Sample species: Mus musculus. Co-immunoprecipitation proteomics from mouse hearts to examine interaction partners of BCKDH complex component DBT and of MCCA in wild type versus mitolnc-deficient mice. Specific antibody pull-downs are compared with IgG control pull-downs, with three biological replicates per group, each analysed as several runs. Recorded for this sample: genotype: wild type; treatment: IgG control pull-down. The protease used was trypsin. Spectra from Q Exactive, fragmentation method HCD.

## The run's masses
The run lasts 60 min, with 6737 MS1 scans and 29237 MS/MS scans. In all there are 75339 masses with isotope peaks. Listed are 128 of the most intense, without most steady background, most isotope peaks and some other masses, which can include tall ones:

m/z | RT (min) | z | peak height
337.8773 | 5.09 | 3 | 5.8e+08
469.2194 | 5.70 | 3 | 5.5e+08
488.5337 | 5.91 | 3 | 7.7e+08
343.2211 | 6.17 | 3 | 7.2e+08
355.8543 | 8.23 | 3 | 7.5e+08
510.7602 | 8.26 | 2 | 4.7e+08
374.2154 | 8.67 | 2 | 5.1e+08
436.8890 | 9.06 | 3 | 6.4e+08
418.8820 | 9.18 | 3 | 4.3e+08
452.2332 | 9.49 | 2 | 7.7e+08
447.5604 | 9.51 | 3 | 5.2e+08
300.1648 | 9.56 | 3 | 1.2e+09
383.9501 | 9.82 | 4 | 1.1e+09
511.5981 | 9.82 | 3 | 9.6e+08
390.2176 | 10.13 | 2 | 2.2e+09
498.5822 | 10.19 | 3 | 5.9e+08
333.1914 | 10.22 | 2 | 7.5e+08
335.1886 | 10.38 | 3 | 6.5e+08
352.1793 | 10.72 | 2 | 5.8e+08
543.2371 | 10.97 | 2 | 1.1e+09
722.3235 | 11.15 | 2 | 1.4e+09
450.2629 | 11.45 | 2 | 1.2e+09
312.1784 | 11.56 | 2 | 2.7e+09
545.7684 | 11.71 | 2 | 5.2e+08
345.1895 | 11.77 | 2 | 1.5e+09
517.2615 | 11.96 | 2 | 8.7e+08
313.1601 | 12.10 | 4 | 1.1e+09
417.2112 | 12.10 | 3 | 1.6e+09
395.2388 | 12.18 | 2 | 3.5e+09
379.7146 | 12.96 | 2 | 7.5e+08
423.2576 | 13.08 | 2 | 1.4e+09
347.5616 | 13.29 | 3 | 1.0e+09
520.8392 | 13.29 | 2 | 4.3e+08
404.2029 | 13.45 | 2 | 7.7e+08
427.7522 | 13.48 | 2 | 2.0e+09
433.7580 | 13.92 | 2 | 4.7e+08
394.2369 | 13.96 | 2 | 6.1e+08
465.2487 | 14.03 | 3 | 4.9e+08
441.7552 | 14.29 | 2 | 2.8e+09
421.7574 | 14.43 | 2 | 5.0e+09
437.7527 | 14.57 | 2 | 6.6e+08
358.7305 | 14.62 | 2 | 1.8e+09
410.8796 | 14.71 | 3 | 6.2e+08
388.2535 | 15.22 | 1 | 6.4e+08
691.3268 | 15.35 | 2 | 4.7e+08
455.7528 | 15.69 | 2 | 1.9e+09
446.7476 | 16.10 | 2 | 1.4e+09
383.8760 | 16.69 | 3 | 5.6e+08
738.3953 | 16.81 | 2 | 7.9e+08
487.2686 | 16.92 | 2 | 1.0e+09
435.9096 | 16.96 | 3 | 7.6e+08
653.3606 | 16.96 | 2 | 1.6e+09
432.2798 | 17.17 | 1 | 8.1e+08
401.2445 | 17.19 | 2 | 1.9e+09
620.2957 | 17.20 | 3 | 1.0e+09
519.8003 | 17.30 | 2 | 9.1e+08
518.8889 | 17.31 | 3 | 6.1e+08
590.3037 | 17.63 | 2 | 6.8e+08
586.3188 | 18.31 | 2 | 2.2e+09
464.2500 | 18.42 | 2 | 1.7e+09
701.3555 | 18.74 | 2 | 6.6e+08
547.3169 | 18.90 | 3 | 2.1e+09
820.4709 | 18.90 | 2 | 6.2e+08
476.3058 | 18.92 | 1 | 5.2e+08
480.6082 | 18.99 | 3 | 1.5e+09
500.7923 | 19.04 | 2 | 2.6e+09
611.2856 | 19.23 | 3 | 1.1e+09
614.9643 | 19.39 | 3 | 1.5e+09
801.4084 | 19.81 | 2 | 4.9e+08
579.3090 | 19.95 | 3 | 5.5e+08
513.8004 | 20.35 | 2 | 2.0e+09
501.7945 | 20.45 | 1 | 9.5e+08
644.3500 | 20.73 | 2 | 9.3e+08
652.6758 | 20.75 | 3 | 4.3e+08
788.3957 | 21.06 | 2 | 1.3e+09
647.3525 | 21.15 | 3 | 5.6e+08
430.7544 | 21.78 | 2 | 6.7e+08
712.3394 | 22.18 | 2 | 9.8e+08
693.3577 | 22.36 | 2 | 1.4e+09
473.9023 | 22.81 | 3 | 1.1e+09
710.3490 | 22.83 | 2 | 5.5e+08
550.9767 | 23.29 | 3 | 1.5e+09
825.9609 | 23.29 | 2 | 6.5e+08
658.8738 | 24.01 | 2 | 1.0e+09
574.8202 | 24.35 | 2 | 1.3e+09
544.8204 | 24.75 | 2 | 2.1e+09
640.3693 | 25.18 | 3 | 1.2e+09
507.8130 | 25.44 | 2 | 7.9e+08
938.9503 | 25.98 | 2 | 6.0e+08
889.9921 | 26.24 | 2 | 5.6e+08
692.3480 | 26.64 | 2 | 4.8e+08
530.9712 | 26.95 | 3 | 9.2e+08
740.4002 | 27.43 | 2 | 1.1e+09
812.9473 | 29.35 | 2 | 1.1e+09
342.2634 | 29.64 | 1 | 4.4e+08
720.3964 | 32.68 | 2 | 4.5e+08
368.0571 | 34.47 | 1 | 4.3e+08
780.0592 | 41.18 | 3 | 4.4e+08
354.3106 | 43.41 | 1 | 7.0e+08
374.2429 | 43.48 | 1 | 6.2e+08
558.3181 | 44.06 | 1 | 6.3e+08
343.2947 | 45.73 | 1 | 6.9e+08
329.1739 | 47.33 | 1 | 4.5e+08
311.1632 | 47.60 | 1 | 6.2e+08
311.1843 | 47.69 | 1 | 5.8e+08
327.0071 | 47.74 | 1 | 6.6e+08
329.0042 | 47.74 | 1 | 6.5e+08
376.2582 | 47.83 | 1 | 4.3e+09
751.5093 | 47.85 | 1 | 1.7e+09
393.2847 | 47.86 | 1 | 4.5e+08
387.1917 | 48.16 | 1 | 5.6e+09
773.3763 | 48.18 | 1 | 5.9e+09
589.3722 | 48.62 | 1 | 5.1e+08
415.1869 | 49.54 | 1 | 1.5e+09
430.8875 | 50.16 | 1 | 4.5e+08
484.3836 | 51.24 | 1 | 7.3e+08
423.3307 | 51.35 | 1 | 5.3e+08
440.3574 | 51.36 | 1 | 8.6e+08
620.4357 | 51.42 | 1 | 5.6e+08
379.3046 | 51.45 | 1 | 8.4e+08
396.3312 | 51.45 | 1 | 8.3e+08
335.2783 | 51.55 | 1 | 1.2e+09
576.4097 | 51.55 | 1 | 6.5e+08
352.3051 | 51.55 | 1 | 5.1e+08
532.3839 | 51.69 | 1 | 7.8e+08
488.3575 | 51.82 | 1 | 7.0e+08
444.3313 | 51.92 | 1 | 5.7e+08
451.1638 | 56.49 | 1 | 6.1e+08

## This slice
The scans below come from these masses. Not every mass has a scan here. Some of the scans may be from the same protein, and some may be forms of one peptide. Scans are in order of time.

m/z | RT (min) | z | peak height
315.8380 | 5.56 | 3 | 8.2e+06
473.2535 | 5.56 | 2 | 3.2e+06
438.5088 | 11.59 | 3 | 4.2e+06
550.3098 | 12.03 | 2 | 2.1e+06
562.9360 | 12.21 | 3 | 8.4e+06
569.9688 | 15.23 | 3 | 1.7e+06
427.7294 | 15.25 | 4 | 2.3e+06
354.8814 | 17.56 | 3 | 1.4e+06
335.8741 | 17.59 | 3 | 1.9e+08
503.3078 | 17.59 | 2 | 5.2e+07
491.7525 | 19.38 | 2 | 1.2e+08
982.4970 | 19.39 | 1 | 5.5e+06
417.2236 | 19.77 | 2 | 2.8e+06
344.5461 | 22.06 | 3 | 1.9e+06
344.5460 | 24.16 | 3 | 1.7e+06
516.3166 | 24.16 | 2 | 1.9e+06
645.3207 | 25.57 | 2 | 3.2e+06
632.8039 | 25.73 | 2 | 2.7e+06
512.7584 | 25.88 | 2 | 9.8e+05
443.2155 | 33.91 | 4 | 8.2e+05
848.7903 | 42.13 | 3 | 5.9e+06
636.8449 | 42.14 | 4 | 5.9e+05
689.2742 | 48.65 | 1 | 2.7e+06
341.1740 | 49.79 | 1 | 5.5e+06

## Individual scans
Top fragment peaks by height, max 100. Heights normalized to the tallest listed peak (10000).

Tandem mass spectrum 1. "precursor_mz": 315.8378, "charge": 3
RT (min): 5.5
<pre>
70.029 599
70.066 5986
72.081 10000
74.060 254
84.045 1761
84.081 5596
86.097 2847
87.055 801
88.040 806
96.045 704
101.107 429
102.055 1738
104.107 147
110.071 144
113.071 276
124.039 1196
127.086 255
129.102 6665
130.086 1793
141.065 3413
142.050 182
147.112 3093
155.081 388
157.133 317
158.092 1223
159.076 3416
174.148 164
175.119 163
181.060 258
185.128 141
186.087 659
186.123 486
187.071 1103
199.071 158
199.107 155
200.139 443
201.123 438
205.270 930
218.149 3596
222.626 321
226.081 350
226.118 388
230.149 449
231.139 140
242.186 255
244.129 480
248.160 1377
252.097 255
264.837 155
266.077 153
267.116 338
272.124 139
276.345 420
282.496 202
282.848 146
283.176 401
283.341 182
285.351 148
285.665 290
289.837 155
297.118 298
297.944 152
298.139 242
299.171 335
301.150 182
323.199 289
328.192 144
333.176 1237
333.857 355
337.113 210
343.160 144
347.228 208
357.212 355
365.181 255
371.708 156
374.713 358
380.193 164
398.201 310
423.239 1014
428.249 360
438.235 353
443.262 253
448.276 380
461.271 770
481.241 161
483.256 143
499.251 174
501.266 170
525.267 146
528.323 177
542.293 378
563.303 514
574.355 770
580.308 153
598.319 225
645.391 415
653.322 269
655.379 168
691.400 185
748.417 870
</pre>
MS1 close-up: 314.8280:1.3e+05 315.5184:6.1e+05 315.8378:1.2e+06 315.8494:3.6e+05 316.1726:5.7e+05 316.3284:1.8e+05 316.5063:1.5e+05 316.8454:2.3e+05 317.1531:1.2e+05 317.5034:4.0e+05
Labelled peaks: 147.112 -> y1 +K, 74.060 -> y1++, 218.149 -> y2 +A, 333.176 -> y3 +D, 461.271 -> y4 +K, 231.139 -> y4++, 574.355 -> y5 +L, 645.391 -> y6 +A, 323.199 -> y6++, 187.071 -> b2 +GE, 129.102 -> y1-H2O, 130.086 -> y1-NH3, 200.139 -> y2-H2O, 201.123 -> y2-NH3, 443.262 -> y4-H2O, 222.626 -> y4-NH3++, 371.708 -> y7-NH3++, 159.076 -> a2, 299.171 -> int NAL, 357.212 -> int LKD, 428.249 -> int ALKD, 84.045 -> immonium E-H2O, 84.081 -> immonium K-NH3, 86.097 -> immonium L/I, 87.055 -> immonium N, 88.040 -> immonium D, 101.107 -> immonium K, 102.055 -> immonium E
Peptide: GENALKDAK
Reliability: very high, 99%
From: Keratin, type II cytoskeletal 1 (KRT1, P04264, Homo sapiens) (or a close relative), a common contaminant
Likely co-fragmented peptide: VPGKDTVTK [z=3] - 248.160 -> y2, 347.228 -> y3, 448.276 -> y4, 563.303 -> y5, 598.319 -> b6, 691.400 -> y6, 748.417 -> y7

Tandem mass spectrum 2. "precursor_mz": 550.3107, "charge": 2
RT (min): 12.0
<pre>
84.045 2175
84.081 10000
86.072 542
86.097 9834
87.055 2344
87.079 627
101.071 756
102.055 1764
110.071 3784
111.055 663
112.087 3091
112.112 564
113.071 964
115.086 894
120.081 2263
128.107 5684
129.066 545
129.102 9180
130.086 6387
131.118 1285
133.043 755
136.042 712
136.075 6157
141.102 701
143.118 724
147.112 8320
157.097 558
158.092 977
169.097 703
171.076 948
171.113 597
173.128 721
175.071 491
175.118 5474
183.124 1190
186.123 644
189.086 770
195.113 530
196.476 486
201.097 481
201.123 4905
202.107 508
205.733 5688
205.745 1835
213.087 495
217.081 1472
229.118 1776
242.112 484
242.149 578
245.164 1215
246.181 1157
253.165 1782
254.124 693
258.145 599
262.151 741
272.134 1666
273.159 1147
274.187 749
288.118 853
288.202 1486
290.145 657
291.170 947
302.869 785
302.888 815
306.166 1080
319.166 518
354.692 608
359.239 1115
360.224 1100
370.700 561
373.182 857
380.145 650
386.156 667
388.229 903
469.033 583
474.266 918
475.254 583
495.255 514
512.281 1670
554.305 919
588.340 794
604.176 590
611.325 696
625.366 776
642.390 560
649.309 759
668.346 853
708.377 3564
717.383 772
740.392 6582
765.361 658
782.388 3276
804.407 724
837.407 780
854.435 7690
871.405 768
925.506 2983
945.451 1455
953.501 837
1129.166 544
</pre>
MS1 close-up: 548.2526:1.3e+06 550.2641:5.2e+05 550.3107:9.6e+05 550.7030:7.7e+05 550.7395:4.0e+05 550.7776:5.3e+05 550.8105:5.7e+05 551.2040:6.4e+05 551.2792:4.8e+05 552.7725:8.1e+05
Labelled peaks: 147.112 -> y1 +K, 246.181 -> y2 +V, 360.224 -> y3 +N, 475.254 -> y4 +D, 588.340 -> y5 +I, 717.383 -> y6 +E, 804.407 -> y7 +S, 512.281 -> b4, 625.366 -> b5 +I, 740.392 -> b6 +D, 370.700 -> b6++, 854.435 -> b7 +N, 953.501 -> b8 +V, 129.102 -> y1-H2O, 130.086 -> y1-NH3, 495.255 -> b4-NH3, 837.407 -> b7-NH3, 112.112 -> a1, 925.506 -> a8, 373.182 -> int RSE, 84.045 -> immonium E-H2O, 84.081 -> immonium K-NH3, 86.097 -> immonium L/I, 87.055 -> immonium N, 102.055 -> immonium E, 112.087 -> immonium R-NH3
Peptide: (+26.02)-LRSEIDNVK
Reliability: moderate, 70%
From: Keratin, type II cytoskeletal 1 (KRT1, P04264, Homo sapiens) (or a close relative), a common contaminant, if the peptide is right

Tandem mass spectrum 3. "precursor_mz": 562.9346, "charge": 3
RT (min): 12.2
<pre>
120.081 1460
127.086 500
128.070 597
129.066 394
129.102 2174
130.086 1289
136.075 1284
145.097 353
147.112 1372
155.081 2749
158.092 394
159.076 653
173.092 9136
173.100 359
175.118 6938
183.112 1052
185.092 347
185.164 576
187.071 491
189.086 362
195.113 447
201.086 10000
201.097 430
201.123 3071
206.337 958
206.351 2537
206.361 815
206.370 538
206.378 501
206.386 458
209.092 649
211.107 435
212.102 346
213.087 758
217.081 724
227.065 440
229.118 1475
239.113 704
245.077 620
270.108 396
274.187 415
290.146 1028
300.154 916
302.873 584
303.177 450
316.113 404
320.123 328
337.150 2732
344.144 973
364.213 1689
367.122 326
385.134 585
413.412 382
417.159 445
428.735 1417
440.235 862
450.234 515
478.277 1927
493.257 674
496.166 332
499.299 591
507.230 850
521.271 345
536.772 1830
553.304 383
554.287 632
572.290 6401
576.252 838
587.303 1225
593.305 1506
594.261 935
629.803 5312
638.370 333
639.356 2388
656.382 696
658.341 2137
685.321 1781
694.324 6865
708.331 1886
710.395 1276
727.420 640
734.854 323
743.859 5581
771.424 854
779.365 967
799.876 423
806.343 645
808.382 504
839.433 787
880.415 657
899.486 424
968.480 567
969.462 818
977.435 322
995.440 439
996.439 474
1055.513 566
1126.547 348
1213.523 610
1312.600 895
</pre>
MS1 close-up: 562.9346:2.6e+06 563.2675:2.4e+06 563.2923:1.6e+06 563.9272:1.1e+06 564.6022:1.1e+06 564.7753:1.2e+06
Labelled peaks: 175.118 -> y1 +R, 290.146 -> y2 +D, 656.382 -> y5 +PLR, 727.420 -> y6 +A, 364.213 -> y6++, 428.735 -> y7++ +E, 493.257 -> y8++ +E, 536.772 -> y9++ +S, 572.290 -> y10++ +A, 629.803 -> y11++ +D, 694.324 -> y12++ +E, 743.859 -> y13++ +V, 808.382 -> y14++ +E, 201.086 -> b2 +AE, 300.154 -> b3 +V, 158.092 -> y1-NH3, 638.370 -> y5-H2O, 639.356 -> y5-NH3, 710.395 -> y6-NH3, 839.433 -> y7-NH3, 968.480 -> y8-NH3, 1055.513 -> y9-NH3, 1126.547 -> y10-NH3, 685.321 -> y12-H2O++, 734.854 -> y13-H2O++, 173.092 -> a2, 159.076 -> int AS, 187.071 -> int DA, 189.086 -> int SE-CO, 201.123 -> int EV-CO, 211.107 -> int EV-H2O, 217.081 -> int SE, 227.065 -> int ED-H2O, 229.118 -> int EV, 245.077 -> int ED, 316.113 -> int EDA, 344.144 -> int VED, 417.159 -> int ASEE
Peptide: AEVEDASEEAPLRDR
Reliability: very high, 99%
From: Sarcalumenin (Srl, Q7TQ48)

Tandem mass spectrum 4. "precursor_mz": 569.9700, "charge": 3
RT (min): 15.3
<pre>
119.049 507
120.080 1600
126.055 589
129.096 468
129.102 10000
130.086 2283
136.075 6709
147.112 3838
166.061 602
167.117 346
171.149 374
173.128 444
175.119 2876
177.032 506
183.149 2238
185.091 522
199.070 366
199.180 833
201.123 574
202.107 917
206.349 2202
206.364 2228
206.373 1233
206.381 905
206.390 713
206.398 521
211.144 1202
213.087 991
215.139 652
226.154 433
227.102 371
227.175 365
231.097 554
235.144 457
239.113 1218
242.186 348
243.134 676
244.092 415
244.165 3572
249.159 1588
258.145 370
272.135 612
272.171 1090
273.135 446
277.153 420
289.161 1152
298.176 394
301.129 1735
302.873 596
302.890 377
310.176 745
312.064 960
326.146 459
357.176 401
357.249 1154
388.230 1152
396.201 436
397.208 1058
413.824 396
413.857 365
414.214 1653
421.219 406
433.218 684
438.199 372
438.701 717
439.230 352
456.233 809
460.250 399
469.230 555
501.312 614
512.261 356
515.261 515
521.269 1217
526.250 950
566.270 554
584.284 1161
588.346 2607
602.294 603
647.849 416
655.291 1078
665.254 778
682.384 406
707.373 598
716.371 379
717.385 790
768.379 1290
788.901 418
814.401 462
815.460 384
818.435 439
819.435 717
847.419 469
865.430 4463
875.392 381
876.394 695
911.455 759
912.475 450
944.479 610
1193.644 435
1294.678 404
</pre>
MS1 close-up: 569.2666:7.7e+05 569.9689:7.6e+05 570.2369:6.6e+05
Labelled peaks: 147.112 -> y1 +K, 310.176 -> y2 +Y, 397.208 -> y3 +S, 526.250 -> y4 +Q(+0.98), 655.291 -> y5 +E, 768.379 -> y6 +L, 865.430 -> y7 +P, 433.218 -> y7++, 1193.644 -> y10 +SIK, 1294.678 -> y11 +T, 647.849 -> y11++, 716.371 -> y12++ +H, 277.153 -> b2 +IY, 414.214 -> b3 +H, 515.261 -> b4 +T, 602.294 -> b5 +S, 129.102 -> y1-H2O, 130.086 -> y1-NH3, 847.419 -> y7-H2O, 707.373 -> y12-H2O++, 788.901 -> y13-H2O++, 396.201 -> b3-H2O, 584.284 -> b5-H2O, 249.159 -> a2, 326.146 -> int HTS, 439.230 -> int HTSI, 469.230 -> int PLEQ(+0.98), 136.075 -> immonium Y
Peptide: IYHTSIKPLEQ(+0.98)SYK
Reliability: very high, 99%
From: Sarcalumenin (Srl, Q7TQ48)

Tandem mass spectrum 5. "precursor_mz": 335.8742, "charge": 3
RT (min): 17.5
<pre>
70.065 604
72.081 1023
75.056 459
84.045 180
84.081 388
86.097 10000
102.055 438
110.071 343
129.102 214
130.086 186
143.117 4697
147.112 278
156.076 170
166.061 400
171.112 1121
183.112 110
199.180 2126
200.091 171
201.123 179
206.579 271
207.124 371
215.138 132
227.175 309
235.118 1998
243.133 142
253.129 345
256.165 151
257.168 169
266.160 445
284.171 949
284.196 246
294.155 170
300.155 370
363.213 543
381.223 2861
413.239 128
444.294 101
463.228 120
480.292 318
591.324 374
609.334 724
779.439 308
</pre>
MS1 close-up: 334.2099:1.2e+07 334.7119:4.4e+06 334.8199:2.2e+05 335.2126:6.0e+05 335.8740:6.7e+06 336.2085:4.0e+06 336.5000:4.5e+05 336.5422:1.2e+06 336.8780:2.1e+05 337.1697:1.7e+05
Labelled peaks: 147.112 -> y1 +K, 284.171 -> y2 +H, 381.223 -> y3 +P, 480.292 -> y4 +V, 609.334 -> y5 +E, 779.439 -> y7 +GI, 227.175 -> b2 +LI, 284.196 -> b3 +G, 129.102 -> y1-H2O, 130.086 -> y1-NH3, 266.160 -> y2-H2O, 363.213 -> y3-H2O, 591.324 -> y5-H2O, 199.180 -> a2, 143.117 -> int IG-CO, 171.112 -> int IG, 207.124 -> int PH-CO, 215.138 -> int IE-CO, 235.118 -> int PH, 243.133 -> int IE, 300.155 -> int GIE, 413.239 -> int IGIE, 463.228 -> int EVPH, 70.065 -> immonium P, 72.081 -> immonium V, 84.045 -> immonium E-H2O, 84.081 -> immonium K-NH3, 86.097 -> immonium L/I, 102.055 -> immonium E, 110.071 -> immonium H
Peptide: LIGIEVPHK
Reliability: very high, 99%
From: Sarcalumenin (Srl, Q7TQ48)

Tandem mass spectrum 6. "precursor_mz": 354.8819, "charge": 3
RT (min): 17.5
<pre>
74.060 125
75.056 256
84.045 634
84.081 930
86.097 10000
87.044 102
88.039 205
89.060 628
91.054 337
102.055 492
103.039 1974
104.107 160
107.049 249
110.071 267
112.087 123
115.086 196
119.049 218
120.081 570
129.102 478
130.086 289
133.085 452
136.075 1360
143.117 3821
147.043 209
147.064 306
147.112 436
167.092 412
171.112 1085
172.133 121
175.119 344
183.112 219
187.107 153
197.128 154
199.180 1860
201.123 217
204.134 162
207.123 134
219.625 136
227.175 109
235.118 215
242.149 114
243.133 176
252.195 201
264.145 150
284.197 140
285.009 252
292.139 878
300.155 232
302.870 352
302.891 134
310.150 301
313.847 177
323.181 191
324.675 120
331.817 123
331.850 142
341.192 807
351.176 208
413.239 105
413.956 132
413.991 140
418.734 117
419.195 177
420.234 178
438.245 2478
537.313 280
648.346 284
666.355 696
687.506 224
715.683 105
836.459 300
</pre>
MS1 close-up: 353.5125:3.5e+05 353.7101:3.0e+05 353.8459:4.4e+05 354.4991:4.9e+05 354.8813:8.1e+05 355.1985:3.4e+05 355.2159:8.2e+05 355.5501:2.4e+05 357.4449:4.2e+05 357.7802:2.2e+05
Against scan 5, this peptide measures about 57.02 Da heavier. The peaks in common include that scan's b2, b3 and y1. Shifted by that mass: scan 5's y2 to 341.192, y3 to 438.245, y4 to 537.313, y5 to 666.355, y7 to 836.459.
Labelled peaks: 147.112 -> y1 +K, 74.060 -> y1++, 341.192 -> y2 +H(+57.02), 438.245 -> y3 +P, 219.625 -> y3++, 537.313 -> y4 +V, 666.355 -> y5 +E, 836.459 -> y7 +GI, 418.734 -> y7++, 227.175 -> b2 +LI, 284.197 -> b3 +G, 129.102 -> y1-H2O, 130.086 -> y1-NH3, 323.181 -> y2-H2O, 420.234 -> y3-H2O, 648.346 -> y5-H2O, 324.675 -> y5-H2O++, 199.180 -> a2, 143.117 -> int IG-CO, 171.112 -> int IG, 197.128 -> int VP, 243.133 -> int IE, 264.145 -> int PH(+57.02)-CO, 292.139 -> int PH(+57.02), 300.155 -> int GIE, 413.239 -> int IGIE, 84.045 -> immonium E-H2O, 84.081 -> immonium K-NH3, 86.097 -> immonium L/I, 102.055 -> immonium E, 110.071 -> immonium H
Peptide: LIGIEVPH(+57.02)K
Reliability: high, 90%
From: Sarcalumenin (Srl, Q7TQ48)

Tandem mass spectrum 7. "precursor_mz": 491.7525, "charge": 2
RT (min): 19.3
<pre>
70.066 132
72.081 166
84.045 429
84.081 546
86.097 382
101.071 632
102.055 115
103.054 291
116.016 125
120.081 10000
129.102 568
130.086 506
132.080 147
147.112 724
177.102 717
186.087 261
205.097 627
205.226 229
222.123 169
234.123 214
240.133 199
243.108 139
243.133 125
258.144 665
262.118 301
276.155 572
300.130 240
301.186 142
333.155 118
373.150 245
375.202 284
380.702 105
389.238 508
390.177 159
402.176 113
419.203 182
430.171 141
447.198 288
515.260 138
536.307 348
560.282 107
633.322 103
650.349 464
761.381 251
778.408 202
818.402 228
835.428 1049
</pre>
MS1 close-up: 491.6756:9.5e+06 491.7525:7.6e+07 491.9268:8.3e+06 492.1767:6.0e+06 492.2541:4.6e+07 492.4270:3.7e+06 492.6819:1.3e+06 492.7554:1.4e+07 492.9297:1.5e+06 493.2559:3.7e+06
Labelled peaks: 147.112 -> y1 +K, 276.155 -> y2 +E, 389.238 -> y3 +L, 536.307 -> y4 +F, 650.349 -> y5 +N, 778.408 -> y6 +Q, 835.428 -> y7 +G, 205.097 -> b2 +FG, 333.155 -> b3 +Q, 447.198 -> b4 +N, 129.102 -> y1-H2O, 130.086 -> y1-NH3, 258.144 -> y2-H2O, 633.322 -> y5-NH3, 761.381 -> y6-NH3, 380.702 -> y6-H2O++, 818.402 -> y7-NH3, 430.171 -> b4-NH3, 177.102 -> a2, 419.203 -> a4, 186.087 -> int GQ, 234.123 -> int NF-CO, 243.108 -> int QN, 243.133 -> int LE, 262.118 -> int NF, 300.130 -> int GQN, 375.202 -> int NFL, 390.177 -> int QNF, 84.045 -> immonium E-H2O, 84.081 -> immonium K-NH3, 86.097 -> immonium L/I, 101.071 -> immonium Q, 102.055 -> immonium E, 120.081 -> immonium F
Peptide: FGQNFLEK
Reliability: very high, 99%
From: Sarcalumenin (Srl, Q7TQ48)

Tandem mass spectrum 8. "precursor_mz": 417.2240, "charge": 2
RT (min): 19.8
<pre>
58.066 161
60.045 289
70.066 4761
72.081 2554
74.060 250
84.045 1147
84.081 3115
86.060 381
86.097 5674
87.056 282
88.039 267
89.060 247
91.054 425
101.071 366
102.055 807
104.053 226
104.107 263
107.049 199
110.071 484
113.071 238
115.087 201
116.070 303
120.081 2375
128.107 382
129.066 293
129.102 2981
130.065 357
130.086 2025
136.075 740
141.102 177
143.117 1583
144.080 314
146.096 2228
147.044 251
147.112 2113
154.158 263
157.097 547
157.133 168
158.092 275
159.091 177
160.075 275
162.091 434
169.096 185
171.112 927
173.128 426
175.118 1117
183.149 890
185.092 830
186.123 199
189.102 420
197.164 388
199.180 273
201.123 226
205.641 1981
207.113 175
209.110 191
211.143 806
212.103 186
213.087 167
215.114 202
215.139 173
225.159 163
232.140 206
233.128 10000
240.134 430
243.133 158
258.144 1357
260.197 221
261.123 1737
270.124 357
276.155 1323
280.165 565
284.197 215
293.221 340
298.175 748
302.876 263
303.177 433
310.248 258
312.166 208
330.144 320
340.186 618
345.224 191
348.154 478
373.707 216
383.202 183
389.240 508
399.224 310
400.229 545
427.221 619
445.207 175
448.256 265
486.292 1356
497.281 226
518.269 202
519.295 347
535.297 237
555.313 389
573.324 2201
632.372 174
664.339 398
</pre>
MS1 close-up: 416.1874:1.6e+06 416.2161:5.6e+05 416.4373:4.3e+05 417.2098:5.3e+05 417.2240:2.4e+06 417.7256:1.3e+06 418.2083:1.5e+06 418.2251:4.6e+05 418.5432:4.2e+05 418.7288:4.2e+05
Labelled peaks: 147.112 -> y1 +K, 276.155 -> y2 +E, 389.240 -> y3 +L, 486.292 -> y4 +P, 573.324 -> y5 +S, 261.123 -> b2 +(+26.02)-SF, 348.154 -> b3 +S, 445.207 -> b4 +P, 129.102 -> y1-H2O, 130.086 -> y1-NH3, 258.144 -> y2-H2O, 555.313 -> y5-H2O, 330.144 -> b3-H2O, 86.060 -> a1, 233.128 -> a2, 157.097 -> int SP-CO, 183.149 -> int PL-CO, 185.092 -> int SP, 211.143 -> int PL, 215.139 -> int LE-CO, 243.133 -> int LE, 280.165 -> int SPL-H2O, 298.175 -> int SPL, 340.186 -> int PLE, 60.045 -> immonium S, 70.066 -> immonium P, 84.045 -> immonium E-H2O, 84.081 -> immonium K-NH3, 86.097 -> immonium L/I, 102.055 -> immonium E, 120.081 -> immonium F
Peptide: (+26.02)-SFSPLEK
Reliability: moderate, 75%
From: Sarcalumenin (Srl, Q7TQ48), if the peptide is right

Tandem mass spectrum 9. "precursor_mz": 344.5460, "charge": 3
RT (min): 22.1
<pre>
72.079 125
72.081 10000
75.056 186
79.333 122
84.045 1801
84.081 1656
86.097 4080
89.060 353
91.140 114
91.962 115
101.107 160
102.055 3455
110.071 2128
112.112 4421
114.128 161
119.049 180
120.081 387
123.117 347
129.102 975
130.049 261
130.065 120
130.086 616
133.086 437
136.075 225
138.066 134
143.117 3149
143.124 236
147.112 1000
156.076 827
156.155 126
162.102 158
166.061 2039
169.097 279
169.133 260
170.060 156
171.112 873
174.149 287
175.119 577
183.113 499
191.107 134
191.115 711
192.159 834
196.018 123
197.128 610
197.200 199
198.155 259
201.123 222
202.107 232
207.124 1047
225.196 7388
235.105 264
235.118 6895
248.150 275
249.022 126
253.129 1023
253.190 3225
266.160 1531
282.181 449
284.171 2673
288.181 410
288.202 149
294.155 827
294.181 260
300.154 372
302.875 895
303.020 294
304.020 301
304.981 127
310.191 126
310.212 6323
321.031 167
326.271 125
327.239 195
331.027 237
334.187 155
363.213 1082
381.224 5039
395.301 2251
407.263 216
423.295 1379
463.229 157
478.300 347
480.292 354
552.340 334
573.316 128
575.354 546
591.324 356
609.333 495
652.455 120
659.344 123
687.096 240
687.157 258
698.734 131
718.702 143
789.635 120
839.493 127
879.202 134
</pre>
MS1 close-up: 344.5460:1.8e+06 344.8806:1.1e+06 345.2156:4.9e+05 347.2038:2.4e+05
Against scan 5, this peptide measures about 26.02 Da heavier. Shared peaks include that scan's y1, y2, y3, y4 and y5. Shifted by that mass: scan 5's b2 to 253.190, b3 to 310.212.
Labelled peaks: 147.112 -> y1 +K, 284.171 -> y2 +H, 381.224 -> y3 +P, 191.115 -> y3++, 480.292 -> y4 +V, 609.333 -> y5 +E, 253.190 -> b2 +(+26.02)-LI, 310.212 -> b3 +G, 423.295 -> b4 +I, 552.340 -> b5 +E, 129.102 -> y1-H2O, 130.086 -> y1-NH3, 266.160 -> y2-H2O, 363.213 -> y3-H2O, 591.324 -> y5-H2O, 112.112 -> a1, 225.196 -> a2, 395.301 -> a4, 143.117 -> int IG-CO, 169.133 -> int VP-CO, 171.112 -> int IG, 197.128 -> int VP, 207.124 -> int PH-CO, 235.118 -> int PH, 300.154 -> int GIE, 334.187 -> int VPH, 463.229 -> int EVPH, 72.081 -> immonium V, 84.045 -> immonium E-H2O, 84.081 -> immonium K-NH3, 86.097 -> immonium L/I, 101.107 -> immonium K, 102.055 -> immonium E, 110.071 -> immonium H
Peptide: (+26.02)-LIGIEVPHK
Reliability: high, 90%
From: Sarcalumenin (Srl, Q7TQ48)

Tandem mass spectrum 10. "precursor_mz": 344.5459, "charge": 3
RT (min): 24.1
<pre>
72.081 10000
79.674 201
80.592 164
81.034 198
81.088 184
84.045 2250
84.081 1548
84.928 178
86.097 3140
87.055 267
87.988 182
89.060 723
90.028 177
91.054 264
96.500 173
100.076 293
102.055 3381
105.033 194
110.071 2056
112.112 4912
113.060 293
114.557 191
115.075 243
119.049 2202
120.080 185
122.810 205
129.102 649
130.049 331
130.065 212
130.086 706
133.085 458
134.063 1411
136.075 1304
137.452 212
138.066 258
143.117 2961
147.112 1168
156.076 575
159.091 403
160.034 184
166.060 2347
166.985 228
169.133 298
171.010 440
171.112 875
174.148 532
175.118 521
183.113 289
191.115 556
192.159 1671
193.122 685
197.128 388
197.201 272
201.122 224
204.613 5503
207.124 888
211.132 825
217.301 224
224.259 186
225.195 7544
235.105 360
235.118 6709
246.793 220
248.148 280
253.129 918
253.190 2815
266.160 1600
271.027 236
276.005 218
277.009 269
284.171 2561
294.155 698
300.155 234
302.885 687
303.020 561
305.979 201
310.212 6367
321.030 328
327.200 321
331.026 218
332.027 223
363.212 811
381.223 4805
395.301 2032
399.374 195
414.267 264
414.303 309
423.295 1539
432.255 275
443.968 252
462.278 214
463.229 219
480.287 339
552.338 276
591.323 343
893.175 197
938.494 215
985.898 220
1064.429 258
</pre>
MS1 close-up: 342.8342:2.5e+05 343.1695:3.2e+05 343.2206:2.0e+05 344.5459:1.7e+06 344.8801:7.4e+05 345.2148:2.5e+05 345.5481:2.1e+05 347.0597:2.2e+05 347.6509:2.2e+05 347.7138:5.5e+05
Same precursor as scan 9, but 2 min later. Recurring here: scan 9's b3, b4, b5, y1, y2, y3, y3++ and y4.
Labelled peaks: 147.112 -> y1 +K, 284.171 -> y2 +H, 381.223 -> y3 +P, 191.115 -> y3++, 480.287 -> y4 +V, 253.190 -> b2 +(+26.02)-LI, 310.212 -> b3 +G, 423.295 -> b4 +I, 552.338 -> b5 +E, 129.102 -> y1-H2O, 130.086 -> y1-NH3, 266.160 -> y2-H2O, 363.212 -> y3-H2O, 462.278 -> y4-H2O, 591.323 -> y5-H2O, 112.112 -> a1, 225.195 -> a2, 395.301 -> a4, 143.117 -> int IG-CO, 169.133 -> int VP-CO, 171.112 -> int IG, 197.128 -> int VP, 207.124 -> int PH-CO, 235.118 -> int PH, 300.155 -> int GIE, 463.229 -> int EVPH, 72.081 -> immonium V, 84.045 -> immonium E-H2O, 84.081 -> immonium K-NH3, 86.097 -> immonium L/I, 102.055 -> immonium E, 110.071 -> immonium H
Peptide: (+26.02)-LIGIEVPHK
Reliability: high, 90%
From: Sarcalumenin (Srl, Q7TQ48)

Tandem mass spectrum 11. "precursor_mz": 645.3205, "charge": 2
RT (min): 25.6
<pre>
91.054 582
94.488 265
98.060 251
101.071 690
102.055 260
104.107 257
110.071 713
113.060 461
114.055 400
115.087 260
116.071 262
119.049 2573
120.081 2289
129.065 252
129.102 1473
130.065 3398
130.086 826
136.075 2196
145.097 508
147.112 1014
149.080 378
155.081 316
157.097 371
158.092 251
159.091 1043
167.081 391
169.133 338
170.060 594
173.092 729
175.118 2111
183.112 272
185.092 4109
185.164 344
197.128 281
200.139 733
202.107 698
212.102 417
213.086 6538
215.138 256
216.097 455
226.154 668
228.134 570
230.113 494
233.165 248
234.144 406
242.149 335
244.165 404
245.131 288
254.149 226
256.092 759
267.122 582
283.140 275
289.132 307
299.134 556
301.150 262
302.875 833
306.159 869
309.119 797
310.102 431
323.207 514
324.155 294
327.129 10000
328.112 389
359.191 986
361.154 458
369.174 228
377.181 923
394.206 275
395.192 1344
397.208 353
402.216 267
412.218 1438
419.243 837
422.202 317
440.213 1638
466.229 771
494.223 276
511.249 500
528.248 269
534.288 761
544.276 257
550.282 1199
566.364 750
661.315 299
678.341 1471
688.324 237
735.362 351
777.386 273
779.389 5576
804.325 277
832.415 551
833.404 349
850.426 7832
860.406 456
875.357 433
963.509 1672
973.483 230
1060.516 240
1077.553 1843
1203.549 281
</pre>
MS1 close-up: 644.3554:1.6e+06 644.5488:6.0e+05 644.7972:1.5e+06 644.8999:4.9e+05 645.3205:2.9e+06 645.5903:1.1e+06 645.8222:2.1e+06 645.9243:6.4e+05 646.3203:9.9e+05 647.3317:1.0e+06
Labelled peaks: 175.118 -> y1 +R, 306.159 -> y2 +M, 419.243 -> y3 +L, 550.282 -> y4 +M, 678.341 -> y5 +Q, 779.389 -> y6 +T, 850.426 -> y7 +A, 963.509 -> y8 +L, 1077.553 -> y9 +N, 98.060 -> b1 +(+26.02)-A, 213.086 -> b2 +D, 327.129 -> b3 +N, 440.213 -> b4 +L, 511.249 -> b5 +A, 158.092 -> y1-NH3, 289.132 -> y2-NH3, 402.216 -> y3-NH3, 661.315 -> y5-NH3, 832.415 -> y7-H2O, 833.404 -> y7-NH3, 1060.516 -> y9-NH3, 309.119 -> b3-H2O, 310.102 -> b3-NH3, 422.202 -> b4-H2O, 494.223 -> b5-NH3, 185.092 -> a2, 299.134 -> a3, 412.218 -> a4, 145.097 -> int AT-CO, 155.081 -> int AT-H2O, 173.092 -> int AT, 200.139 -> int NL-CO, 212.102 -> int TQ-H2O, 228.134 -> int NL, 230.113 -> int TQ, 245.131 -> int ML, 283.140 -> int ATQ-H2O, 301.150 -> int ATQ, 361.154 -> int TQM, 101.071 -> immonium Q
Peptide: (+26.02)-ADNLATQMLMR
Reliability: moderate, 75%
From: Sarcalumenin (Srl, Q7TQ48), if the peptide is right

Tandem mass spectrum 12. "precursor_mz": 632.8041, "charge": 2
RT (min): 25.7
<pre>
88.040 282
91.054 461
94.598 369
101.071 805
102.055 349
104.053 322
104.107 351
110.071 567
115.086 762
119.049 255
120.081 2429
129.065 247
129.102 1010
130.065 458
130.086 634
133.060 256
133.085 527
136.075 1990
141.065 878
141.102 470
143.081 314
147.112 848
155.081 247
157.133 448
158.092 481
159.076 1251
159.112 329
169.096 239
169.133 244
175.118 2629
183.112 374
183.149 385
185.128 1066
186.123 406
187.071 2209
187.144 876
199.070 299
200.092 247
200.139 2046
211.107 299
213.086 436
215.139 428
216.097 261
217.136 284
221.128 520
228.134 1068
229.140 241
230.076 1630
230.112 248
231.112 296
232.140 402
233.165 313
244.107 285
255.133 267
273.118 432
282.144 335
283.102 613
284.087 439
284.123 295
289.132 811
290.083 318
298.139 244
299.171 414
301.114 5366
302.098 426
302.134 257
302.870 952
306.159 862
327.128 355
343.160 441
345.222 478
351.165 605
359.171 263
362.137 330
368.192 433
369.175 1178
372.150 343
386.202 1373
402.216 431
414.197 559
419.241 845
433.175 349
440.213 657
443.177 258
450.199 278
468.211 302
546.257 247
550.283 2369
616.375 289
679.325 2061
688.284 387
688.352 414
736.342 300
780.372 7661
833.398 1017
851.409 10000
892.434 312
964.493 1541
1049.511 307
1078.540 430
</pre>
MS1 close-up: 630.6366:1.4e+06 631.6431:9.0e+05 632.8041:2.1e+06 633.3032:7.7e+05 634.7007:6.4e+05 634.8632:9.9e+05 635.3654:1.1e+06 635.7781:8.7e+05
Labelled peaks: 175.118 -> y1 +R, 306.159 -> y2 +M, 419.241 -> y3 +L, 550.283 -> y4 +M, 679.325 -> y5 +Q(+0.98), 780.372 -> y6 +T, 851.409 -> y7 +A, 964.493 -> y8 +L, 1078.540 -> y9 +N, 187.071 -> b2 +AD, 301.114 -> b3 +N, 414.197 -> b4 +L, 158.092 -> y1-NH3, 289.132 -> y2-NH3, 402.216 -> y3-NH3, 833.398 -> y7-H2O, 283.102 -> b3-H2O, 284.087 -> b3-NH3, 468.211 -> b5-NH3, 159.076 -> a2, 273.118 -> a3, 386.202 -> a4, 157.133 -> int LA-CO, 185.128 -> int LA, 200.139 -> int NL-CO, 228.134 -> int NL, 230.076 -> int DN, 284.123 -> int ATQ(+0.98)-H2O, 299.171 -> int NLA, 302.134 -> int ATQ(+0.98), 343.160 -> int DNL, 362.137 -> int TQ(+0.98)M, 433.175 -> int ATQ(+0.98)M, 88.040 -> immonium D, 104.053 -> immonium M
Peptide: ADNLATQ(+0.98)MLMR
Reliability: very high, 99%
From: Sarcalumenin (Srl, Q7TQ48)

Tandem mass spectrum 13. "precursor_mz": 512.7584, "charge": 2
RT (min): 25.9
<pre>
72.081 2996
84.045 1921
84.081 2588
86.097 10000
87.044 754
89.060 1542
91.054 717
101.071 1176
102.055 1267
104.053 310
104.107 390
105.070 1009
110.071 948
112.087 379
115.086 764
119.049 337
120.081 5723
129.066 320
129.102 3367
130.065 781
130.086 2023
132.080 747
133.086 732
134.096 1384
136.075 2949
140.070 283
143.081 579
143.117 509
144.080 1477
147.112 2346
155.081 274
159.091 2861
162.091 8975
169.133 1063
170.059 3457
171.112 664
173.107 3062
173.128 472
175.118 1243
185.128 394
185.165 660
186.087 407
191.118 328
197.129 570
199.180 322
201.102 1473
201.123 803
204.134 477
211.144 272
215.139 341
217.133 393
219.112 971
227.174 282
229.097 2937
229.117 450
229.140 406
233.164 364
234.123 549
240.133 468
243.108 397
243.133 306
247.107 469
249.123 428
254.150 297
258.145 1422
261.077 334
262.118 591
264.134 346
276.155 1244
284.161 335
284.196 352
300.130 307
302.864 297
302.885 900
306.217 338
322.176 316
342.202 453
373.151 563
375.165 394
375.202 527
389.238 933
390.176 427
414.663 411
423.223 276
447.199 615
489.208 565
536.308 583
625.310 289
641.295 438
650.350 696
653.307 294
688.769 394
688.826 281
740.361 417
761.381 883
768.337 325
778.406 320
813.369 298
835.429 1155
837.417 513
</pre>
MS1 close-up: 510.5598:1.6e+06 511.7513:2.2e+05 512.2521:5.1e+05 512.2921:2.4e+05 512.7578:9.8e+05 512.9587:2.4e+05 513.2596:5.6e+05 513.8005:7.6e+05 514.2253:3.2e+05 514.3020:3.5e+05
Against scan 7, this peptide measures about 42.01 Da heavier. Shared peaks include scan 7's y1, y2, y3, y4, y5, y6 and y7. Shifted by that mass: scan 7's b2 to 247.107, b3 to 375.165, b4 to 489.208.
Labelled peaks: 147.112 -> y1 +K, 276.155 -> y2 +E, 389.238 -> y3 +L, 536.308 -> y4 +F, 650.350 -> y5 +N, 778.406 -> y6 +Q, 835.429 -> y7 +G, 247.107 -> b2 +(+42.01)-FG, 375.165 -> b3 +Q, 489.208 -> b4 +N, 129.102 -> y1-H2O, 130.086 -> y1-NH3, 258.145 -> y2-H2O, 761.381 -> y6-NH3, 229.097 -> b2-H2O, 162.091 -> a1, 219.112 -> a2, 300.130 -> int GQN, 375.202 -> int NFL, 390.176 -> int QNF, 447.199 -> int GQNF, 84.045 -> immonium E-H2O, 84.081 -> immonium K-NH3, 86.097 -> immonium L/I, 101.071 -> immonium Q, 102.055 -> immonium E, 120.081 -> immonium F
Peptide: (+42.01)-FGQNFLEK
Reliability: high, 90%
From: Sarcalumenin (Srl, Q7TQ48)

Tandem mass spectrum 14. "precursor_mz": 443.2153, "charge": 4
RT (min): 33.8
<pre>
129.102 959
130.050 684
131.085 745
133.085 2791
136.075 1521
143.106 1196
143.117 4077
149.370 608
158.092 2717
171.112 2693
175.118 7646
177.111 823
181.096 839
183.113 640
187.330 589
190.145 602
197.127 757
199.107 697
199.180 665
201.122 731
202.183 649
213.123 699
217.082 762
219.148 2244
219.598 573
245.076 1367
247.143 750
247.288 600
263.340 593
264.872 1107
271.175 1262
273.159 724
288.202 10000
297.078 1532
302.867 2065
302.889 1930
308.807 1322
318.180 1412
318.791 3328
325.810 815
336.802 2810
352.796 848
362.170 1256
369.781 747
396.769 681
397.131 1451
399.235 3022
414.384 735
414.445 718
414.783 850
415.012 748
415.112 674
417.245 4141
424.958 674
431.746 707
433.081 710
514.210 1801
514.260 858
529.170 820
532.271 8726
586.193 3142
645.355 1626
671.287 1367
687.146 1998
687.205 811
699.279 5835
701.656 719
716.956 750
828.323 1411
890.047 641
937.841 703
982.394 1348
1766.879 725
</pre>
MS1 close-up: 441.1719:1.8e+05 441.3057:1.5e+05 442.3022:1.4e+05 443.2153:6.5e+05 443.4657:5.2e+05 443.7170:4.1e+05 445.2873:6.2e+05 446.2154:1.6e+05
Labelled peaks: 175.118 -> y1 +R, 288.202 -> y2 +L, 417.245 -> y3 +E, 247.143 -> b2 +VF, 362.170 -> b3 +D, 158.092 -> y1-NH3, 271.175 -> y2-NH3, 399.235 -> y3-H2O, 219.148 -> a2
Peptide: VFDKESN(+0.98)GTVM(+15.99)GAELR
Reliability: moderate, 75%
From: Myosin light chain 4 (Myl4, P09541), if the peptide is right

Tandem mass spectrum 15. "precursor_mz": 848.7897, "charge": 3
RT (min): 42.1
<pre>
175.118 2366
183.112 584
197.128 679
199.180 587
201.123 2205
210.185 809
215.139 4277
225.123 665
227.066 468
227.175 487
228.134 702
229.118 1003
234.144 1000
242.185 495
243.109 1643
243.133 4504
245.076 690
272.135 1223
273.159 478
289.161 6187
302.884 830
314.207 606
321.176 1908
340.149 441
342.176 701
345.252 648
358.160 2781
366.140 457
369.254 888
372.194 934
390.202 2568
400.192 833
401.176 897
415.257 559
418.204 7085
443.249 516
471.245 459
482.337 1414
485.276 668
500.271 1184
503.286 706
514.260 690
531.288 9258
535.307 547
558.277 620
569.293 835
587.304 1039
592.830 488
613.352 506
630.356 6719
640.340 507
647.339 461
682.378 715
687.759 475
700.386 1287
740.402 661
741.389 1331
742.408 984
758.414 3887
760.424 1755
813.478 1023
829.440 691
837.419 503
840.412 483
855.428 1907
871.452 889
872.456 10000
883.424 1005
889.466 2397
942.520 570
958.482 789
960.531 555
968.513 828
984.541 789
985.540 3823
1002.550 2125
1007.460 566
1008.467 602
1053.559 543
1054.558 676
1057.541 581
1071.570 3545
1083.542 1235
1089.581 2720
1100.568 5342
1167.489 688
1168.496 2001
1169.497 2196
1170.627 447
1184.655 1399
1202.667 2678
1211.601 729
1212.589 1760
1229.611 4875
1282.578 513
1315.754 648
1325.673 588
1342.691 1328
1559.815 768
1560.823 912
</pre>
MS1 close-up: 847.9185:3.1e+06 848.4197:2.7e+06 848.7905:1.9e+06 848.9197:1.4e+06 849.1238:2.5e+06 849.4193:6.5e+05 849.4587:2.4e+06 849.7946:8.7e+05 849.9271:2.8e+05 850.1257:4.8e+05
Labelled peaks: 175.118 -> y1 +R, 289.161 -> y2 +N, 418.204 -> y3 +E, 531.288 -> y4 +I, 630.356 -> y5 +V, 758.414 -> y6 +Q, 872.456 -> y7 +N, 985.540 -> y8 +L, 1100.568 -> y9 +D, 1229.611 -> y10 +E, 1342.691 -> y11 +L, 243.133 -> b2 +EL, 390.202 -> b3 +F, 503.286 -> b4 +L, 760.424 -> b6 +KE, 889.466 -> b7 +E, 1002.550 -> b8 +I, 1089.581 -> b9 +S, 1202.667 -> b10 +L, 1315.754 -> b11 +L, 1559.815 -> b13 +ED, 272.135 -> y2-NH3, 400.192 -> y3-H2O, 401.176 -> y3-NH3, 514.260 -> y4-NH3, 740.402 -> y6-H2O, 741.389 -> y6-NH3, 855.428 -> y7-NH3, 968.513 -> y8-NH3, 1083.542 -> y9-NH3, 1211.601 -> y10-H2O, 1212.589 -> y10-NH3, 1325.673 -> y11-NH3, 225.123 -> b2-H2O, 372.194 -> b3-H2O, 485.276 -> b4-H2O, 742.408 -> b6-H2O, 871.452 -> b7-H2O, 984.541 -> b8-H2O, 1071.570 -> b9-H2O, 1184.655 -> b10-H2O, 592.830 -> b10-H2O++, 215.139 -> a2, 183.112 -> int IS-H2O, 199.180 -> int LL-CO, 201.123 -> int IS, 227.066 -> int ED-H2O, 227.175 -> int LL, 228.134 -> int LN, 229.118 -> int DL, 242.185 -> int LK, 243.109 -> int NQ, 245.076 -> int ED, 314.207 -> int ISL, 340.149 -> int LED-H2O, 342.176 -> int NQV, 358.160 -> int LED, 443.249 -> int EISL, 471.245 -> int LLED, 500.271 -> int LKEE, 1560.823 -> b13 isotope
Peptide: ELFLKEEISLLEDLNQVIENR
Reliability: very high, 99%
From: Sarcalumenin (Srl, Q7TQ48)

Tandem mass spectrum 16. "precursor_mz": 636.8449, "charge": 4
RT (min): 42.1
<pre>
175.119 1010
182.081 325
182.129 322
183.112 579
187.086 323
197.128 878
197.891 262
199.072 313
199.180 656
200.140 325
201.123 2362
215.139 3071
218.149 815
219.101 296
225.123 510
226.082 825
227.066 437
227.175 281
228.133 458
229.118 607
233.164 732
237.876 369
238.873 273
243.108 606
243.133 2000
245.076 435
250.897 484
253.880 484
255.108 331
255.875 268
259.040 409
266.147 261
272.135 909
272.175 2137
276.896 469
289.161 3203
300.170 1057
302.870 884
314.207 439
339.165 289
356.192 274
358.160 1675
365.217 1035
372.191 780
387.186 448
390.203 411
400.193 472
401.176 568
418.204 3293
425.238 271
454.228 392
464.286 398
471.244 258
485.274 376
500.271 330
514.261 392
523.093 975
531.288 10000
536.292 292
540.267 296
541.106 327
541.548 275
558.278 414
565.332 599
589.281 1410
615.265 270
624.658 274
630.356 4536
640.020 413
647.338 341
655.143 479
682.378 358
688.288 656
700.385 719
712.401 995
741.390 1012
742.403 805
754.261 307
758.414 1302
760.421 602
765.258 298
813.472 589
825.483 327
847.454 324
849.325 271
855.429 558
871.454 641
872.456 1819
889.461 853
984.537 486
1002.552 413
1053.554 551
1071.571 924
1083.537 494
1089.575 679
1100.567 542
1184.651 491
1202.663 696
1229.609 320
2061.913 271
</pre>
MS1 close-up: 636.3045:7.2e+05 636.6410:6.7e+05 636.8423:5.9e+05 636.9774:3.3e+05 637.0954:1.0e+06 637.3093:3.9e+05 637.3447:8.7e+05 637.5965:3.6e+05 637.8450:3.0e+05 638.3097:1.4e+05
The same neutral mass as scan 15, at another charge and at about the same time. The peaks in common include scan 15's y2, y3, y4, y5, y6, y7, y9 and y10.
Labelled peaks: 175.119 -> y1 +R, 289.161 -> y2 +N, 418.204 -> y3 +E, 531.288 -> y4 +I, 266.147 -> y4++, 630.356 -> y5 +V, 758.414 -> y6 +Q, 872.456 -> y7 +N, 1100.567 -> y9 +DL, 1229.609 -> y10 +E, 243.133 -> b2 +EL, 390.203 -> b3 +F, 760.421 -> b6 +LKE, 889.461 -> b7 +E, 1002.552 -> b8 +I, 1089.575 -> b9 +S, 1202.663 -> b10 +L, 272.135 -> y2-NH3, 400.193 -> y3-H2O, 401.176 -> y3-NH3, 514.261 -> y4-NH3, 741.390 -> y6-NH3, 855.429 -> y7-NH3, 1083.537 -> y9-NH3, 225.123 -> b2-H2O, 372.191 -> b3-H2O, 485.274 -> b4-H2O, 871.454 -> b7-H2O, 984.537 -> b8-H2O, 1071.571 -> b9-H2O, 536.292 -> b9-H2O++, 1184.651 -> b10-H2O, 215.139 -> a2, 183.112 -> int IS-H2O, 199.180 -> int LL-CO, 200.140 -> int LN-CO, 201.123 -> int IS, 227.066 -> int ED-H2O, 227.175 -> int LL, 228.133 -> int LN, 229.118 -> int DL, 243.108 -> int NQ, 245.076 -> int ED, 314.207 -> int ISL, 356.192 -> int LNQ, 358.160 -> int LED, 387.186 -> int KEE, 471.244 -> int LLED, 500.271 -> int LKEE
Peptide: ELFLKEEISLLEDLNQVIENR
Reliability: very high, 99%
From: Sarcalumenin (Srl, Q7TQ48)

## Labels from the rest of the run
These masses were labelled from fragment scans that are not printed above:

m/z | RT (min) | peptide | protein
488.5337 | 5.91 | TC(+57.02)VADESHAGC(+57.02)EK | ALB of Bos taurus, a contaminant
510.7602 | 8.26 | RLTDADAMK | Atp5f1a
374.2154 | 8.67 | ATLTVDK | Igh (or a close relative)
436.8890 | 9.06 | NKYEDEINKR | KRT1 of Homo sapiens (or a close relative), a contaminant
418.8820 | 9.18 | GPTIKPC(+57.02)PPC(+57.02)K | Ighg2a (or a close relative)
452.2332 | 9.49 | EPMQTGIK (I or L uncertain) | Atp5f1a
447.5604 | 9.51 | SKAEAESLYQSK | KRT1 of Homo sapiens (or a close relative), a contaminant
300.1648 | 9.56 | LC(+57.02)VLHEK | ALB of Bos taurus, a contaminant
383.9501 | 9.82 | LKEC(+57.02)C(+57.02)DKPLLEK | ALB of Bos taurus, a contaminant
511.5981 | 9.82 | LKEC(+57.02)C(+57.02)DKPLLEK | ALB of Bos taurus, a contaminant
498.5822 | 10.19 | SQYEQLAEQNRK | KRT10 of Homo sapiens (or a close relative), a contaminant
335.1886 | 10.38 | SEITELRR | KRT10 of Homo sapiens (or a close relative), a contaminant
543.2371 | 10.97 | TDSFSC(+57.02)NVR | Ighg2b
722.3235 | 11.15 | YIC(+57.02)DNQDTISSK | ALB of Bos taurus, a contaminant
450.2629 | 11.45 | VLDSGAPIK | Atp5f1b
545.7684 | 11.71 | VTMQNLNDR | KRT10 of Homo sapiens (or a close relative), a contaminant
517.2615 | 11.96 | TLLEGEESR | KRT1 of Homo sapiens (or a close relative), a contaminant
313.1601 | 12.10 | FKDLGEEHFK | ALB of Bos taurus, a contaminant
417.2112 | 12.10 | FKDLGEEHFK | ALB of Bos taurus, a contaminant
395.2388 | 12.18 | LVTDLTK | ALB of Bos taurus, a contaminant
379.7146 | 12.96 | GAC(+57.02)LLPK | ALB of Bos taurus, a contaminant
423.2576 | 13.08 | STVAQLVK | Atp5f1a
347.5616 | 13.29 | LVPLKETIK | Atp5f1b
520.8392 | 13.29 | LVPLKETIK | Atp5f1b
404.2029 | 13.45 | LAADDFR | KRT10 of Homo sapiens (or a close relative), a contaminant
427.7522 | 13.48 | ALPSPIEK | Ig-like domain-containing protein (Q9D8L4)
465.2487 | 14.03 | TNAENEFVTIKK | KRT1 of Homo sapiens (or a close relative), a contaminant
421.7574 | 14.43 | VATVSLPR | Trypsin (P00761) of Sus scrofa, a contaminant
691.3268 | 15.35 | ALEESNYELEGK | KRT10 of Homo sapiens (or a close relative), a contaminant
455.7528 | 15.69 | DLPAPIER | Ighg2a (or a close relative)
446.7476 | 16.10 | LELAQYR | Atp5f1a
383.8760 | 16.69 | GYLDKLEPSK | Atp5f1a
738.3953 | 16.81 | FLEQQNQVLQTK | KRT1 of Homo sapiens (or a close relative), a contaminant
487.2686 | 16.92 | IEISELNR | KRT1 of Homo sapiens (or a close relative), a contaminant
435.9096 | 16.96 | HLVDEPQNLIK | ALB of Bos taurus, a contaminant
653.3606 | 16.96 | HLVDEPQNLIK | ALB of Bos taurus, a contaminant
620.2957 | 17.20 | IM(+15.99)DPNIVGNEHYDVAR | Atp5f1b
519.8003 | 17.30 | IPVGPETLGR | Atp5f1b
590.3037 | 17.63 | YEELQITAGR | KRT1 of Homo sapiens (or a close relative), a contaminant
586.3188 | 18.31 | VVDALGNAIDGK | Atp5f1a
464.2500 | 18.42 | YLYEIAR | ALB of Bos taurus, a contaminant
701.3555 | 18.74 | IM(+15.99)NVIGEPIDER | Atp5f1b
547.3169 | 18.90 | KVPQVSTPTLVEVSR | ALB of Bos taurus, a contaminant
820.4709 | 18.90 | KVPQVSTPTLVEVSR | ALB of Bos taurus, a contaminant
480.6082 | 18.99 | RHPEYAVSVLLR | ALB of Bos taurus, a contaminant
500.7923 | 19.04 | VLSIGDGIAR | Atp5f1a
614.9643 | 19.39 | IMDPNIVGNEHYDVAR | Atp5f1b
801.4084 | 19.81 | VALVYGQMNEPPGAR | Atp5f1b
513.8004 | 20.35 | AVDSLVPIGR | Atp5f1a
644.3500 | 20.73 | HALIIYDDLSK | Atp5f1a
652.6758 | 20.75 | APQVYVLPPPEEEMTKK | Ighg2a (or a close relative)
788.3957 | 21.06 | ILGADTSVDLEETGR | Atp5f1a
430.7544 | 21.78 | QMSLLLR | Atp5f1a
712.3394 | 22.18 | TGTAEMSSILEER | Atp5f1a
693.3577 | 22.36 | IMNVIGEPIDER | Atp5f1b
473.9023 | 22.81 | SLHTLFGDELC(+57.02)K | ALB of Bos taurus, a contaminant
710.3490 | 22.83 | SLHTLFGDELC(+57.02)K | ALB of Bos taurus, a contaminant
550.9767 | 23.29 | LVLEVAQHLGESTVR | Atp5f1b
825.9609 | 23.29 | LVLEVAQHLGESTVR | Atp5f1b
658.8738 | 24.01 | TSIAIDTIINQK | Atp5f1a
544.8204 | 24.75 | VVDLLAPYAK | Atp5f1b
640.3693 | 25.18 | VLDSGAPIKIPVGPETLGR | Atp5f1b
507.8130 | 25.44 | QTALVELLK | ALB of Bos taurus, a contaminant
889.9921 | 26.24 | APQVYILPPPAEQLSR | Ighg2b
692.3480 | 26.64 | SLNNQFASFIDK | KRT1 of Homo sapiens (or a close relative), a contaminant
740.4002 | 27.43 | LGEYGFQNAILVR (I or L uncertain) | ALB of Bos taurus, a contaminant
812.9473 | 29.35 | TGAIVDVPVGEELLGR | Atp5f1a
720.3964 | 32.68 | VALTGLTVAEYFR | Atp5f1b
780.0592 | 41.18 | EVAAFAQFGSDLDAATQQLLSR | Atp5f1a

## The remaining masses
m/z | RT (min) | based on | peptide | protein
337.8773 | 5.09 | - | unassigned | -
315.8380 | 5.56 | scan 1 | GENALKDAK | KRT1 of Homo sapiens (or a close relative), a contaminant
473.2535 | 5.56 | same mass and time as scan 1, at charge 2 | GENALKDAK | KRT1 of Homo sapiens (or a close relative), a contaminant
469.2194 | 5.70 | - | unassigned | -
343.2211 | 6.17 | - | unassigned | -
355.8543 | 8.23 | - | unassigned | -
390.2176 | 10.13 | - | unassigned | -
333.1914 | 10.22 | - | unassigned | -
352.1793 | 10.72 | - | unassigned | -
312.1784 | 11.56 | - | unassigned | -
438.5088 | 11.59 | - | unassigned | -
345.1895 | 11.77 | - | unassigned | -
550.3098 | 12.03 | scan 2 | (+26.02)-LRSEIDNVK (uncertain) | KRT1 of Homo sapiens (or a close relative), a contaminant, if the peptide is right
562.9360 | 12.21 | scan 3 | AEVEDASEEAPLRDR | Srl
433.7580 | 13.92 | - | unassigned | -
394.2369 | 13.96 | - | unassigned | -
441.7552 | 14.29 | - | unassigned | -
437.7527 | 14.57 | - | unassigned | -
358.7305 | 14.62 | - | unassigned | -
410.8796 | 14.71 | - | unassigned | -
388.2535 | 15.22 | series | probably an ethoxylated polymer, one of a series 44.026 Da apart in neutral mass | -
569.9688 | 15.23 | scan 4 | IYHTSIKPLEQ(+0.98)SYK | Srl
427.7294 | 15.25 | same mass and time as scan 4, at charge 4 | IYHTSIKPLEQ(+0.98)SYK | Srl
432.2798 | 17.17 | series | probably an ethoxylated polymer, one of a series 44.026 Da apart in neutral mass | -
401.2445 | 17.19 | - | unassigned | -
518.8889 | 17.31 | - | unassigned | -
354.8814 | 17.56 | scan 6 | LIGIEVPH(+57.02)K | Srl
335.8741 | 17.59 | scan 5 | LIGIEVPHK | Srl
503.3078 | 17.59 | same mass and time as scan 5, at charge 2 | LIGIEVPHK | Srl
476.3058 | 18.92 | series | probably an ethoxylated polymer, one of a series 44.026 Da apart in neutral mass | -
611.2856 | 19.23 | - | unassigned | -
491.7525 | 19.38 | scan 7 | FGQNFLEK | Srl
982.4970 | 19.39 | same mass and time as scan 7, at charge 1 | FGQNFLEK | Srl
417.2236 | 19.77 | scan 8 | (+26.02)-SFSPLEK (uncertain) | Srl, if the peptide is right
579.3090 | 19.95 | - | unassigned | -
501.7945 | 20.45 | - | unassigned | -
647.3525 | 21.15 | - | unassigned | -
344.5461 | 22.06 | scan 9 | (+26.02)-LIGIEVPHK | Srl
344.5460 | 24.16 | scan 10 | (+26.02)-LIGIEVPHK | Srl
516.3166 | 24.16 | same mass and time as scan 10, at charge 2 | (+26.02)-LIGIEVPHK | Srl
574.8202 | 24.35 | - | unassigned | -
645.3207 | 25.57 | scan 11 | (+26.02)-ADNLATQMLMR (uncertain) | Srl, if the peptide is right
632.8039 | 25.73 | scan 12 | ADNLATQ(+0.98)MLMR | Srl
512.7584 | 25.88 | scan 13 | (+42.01)-FGQNFLEK | Srl
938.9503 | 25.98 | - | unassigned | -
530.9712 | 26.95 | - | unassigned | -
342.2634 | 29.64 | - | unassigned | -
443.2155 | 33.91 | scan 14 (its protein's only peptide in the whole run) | VFDKESN(+0.98)GTVM(+15.99)GAELR (uncertain) | Myl4, if the peptide is right (rests on one peptide)
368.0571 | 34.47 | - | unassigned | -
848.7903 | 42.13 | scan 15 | ELFLKEEISLLEDLNQVIENR | Srl
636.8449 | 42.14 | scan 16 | ELFLKEEISLLEDLNQVIENR | Srl
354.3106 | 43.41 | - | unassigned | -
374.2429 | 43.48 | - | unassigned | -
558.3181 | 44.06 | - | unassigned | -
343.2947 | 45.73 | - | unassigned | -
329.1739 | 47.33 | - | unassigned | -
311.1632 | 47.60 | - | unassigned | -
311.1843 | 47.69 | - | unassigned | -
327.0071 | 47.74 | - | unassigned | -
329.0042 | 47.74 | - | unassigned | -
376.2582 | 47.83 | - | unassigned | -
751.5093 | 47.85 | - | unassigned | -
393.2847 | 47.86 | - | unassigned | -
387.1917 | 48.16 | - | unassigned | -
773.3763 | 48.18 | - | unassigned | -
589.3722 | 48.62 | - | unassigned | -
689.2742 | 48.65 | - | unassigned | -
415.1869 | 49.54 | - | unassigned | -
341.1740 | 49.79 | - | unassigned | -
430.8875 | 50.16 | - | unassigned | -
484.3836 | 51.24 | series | probably an ethoxylated polymer, one of a series 44.026 Da apart in neutral mass | -
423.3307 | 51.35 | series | probably an ethoxylated polymer, one of a series 44.026 Da apart in neutral mass | -
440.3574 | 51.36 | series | probably an ethoxylated polymer, one of a series 44.026 Da apart in neutral mass | -
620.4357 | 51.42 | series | probably an ethoxylated polymer, one of a series 44.026 Da apart in neutral mass | -
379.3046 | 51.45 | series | probably an ethoxylated polymer, one of a series 44.026 Da apart in neutral mass | -
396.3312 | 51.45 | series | probably an ethoxylated polymer, one of a series 44.026 Da apart in neutral mass | -
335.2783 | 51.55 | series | probably an ethoxylated polymer, one of a series 44.026 Da apart in neutral mass | -
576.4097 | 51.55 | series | probably an ethoxylated polymer, one of a series 44.026 Da apart in neutral mass | -
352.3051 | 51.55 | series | probably an ethoxylated polymer, one of a series 44.026 Da apart in neutral mass | -
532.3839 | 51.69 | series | probably an ethoxylated polymer, one of a series 44.026 Da apart in neutral mass | -
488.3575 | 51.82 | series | probably an ethoxylated polymer, one of a series 44.026 Da apart in neutral mass | -
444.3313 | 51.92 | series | probably an ethoxylated polymer, one of a series 44.026 Da apart in neutral mass | -
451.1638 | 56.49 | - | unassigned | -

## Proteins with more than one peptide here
- Scans 3, 4, 5, 6, 7, 9, 10, 12, 13, 15 and 16: 6 peptides of Sarcalumenin (Srl, Q7TQ48). These scans cover residues 20-34, 62-75, 164-180, 256-266 and 304-324 of its 472 residues. Scans 8 and 11 may belong here too.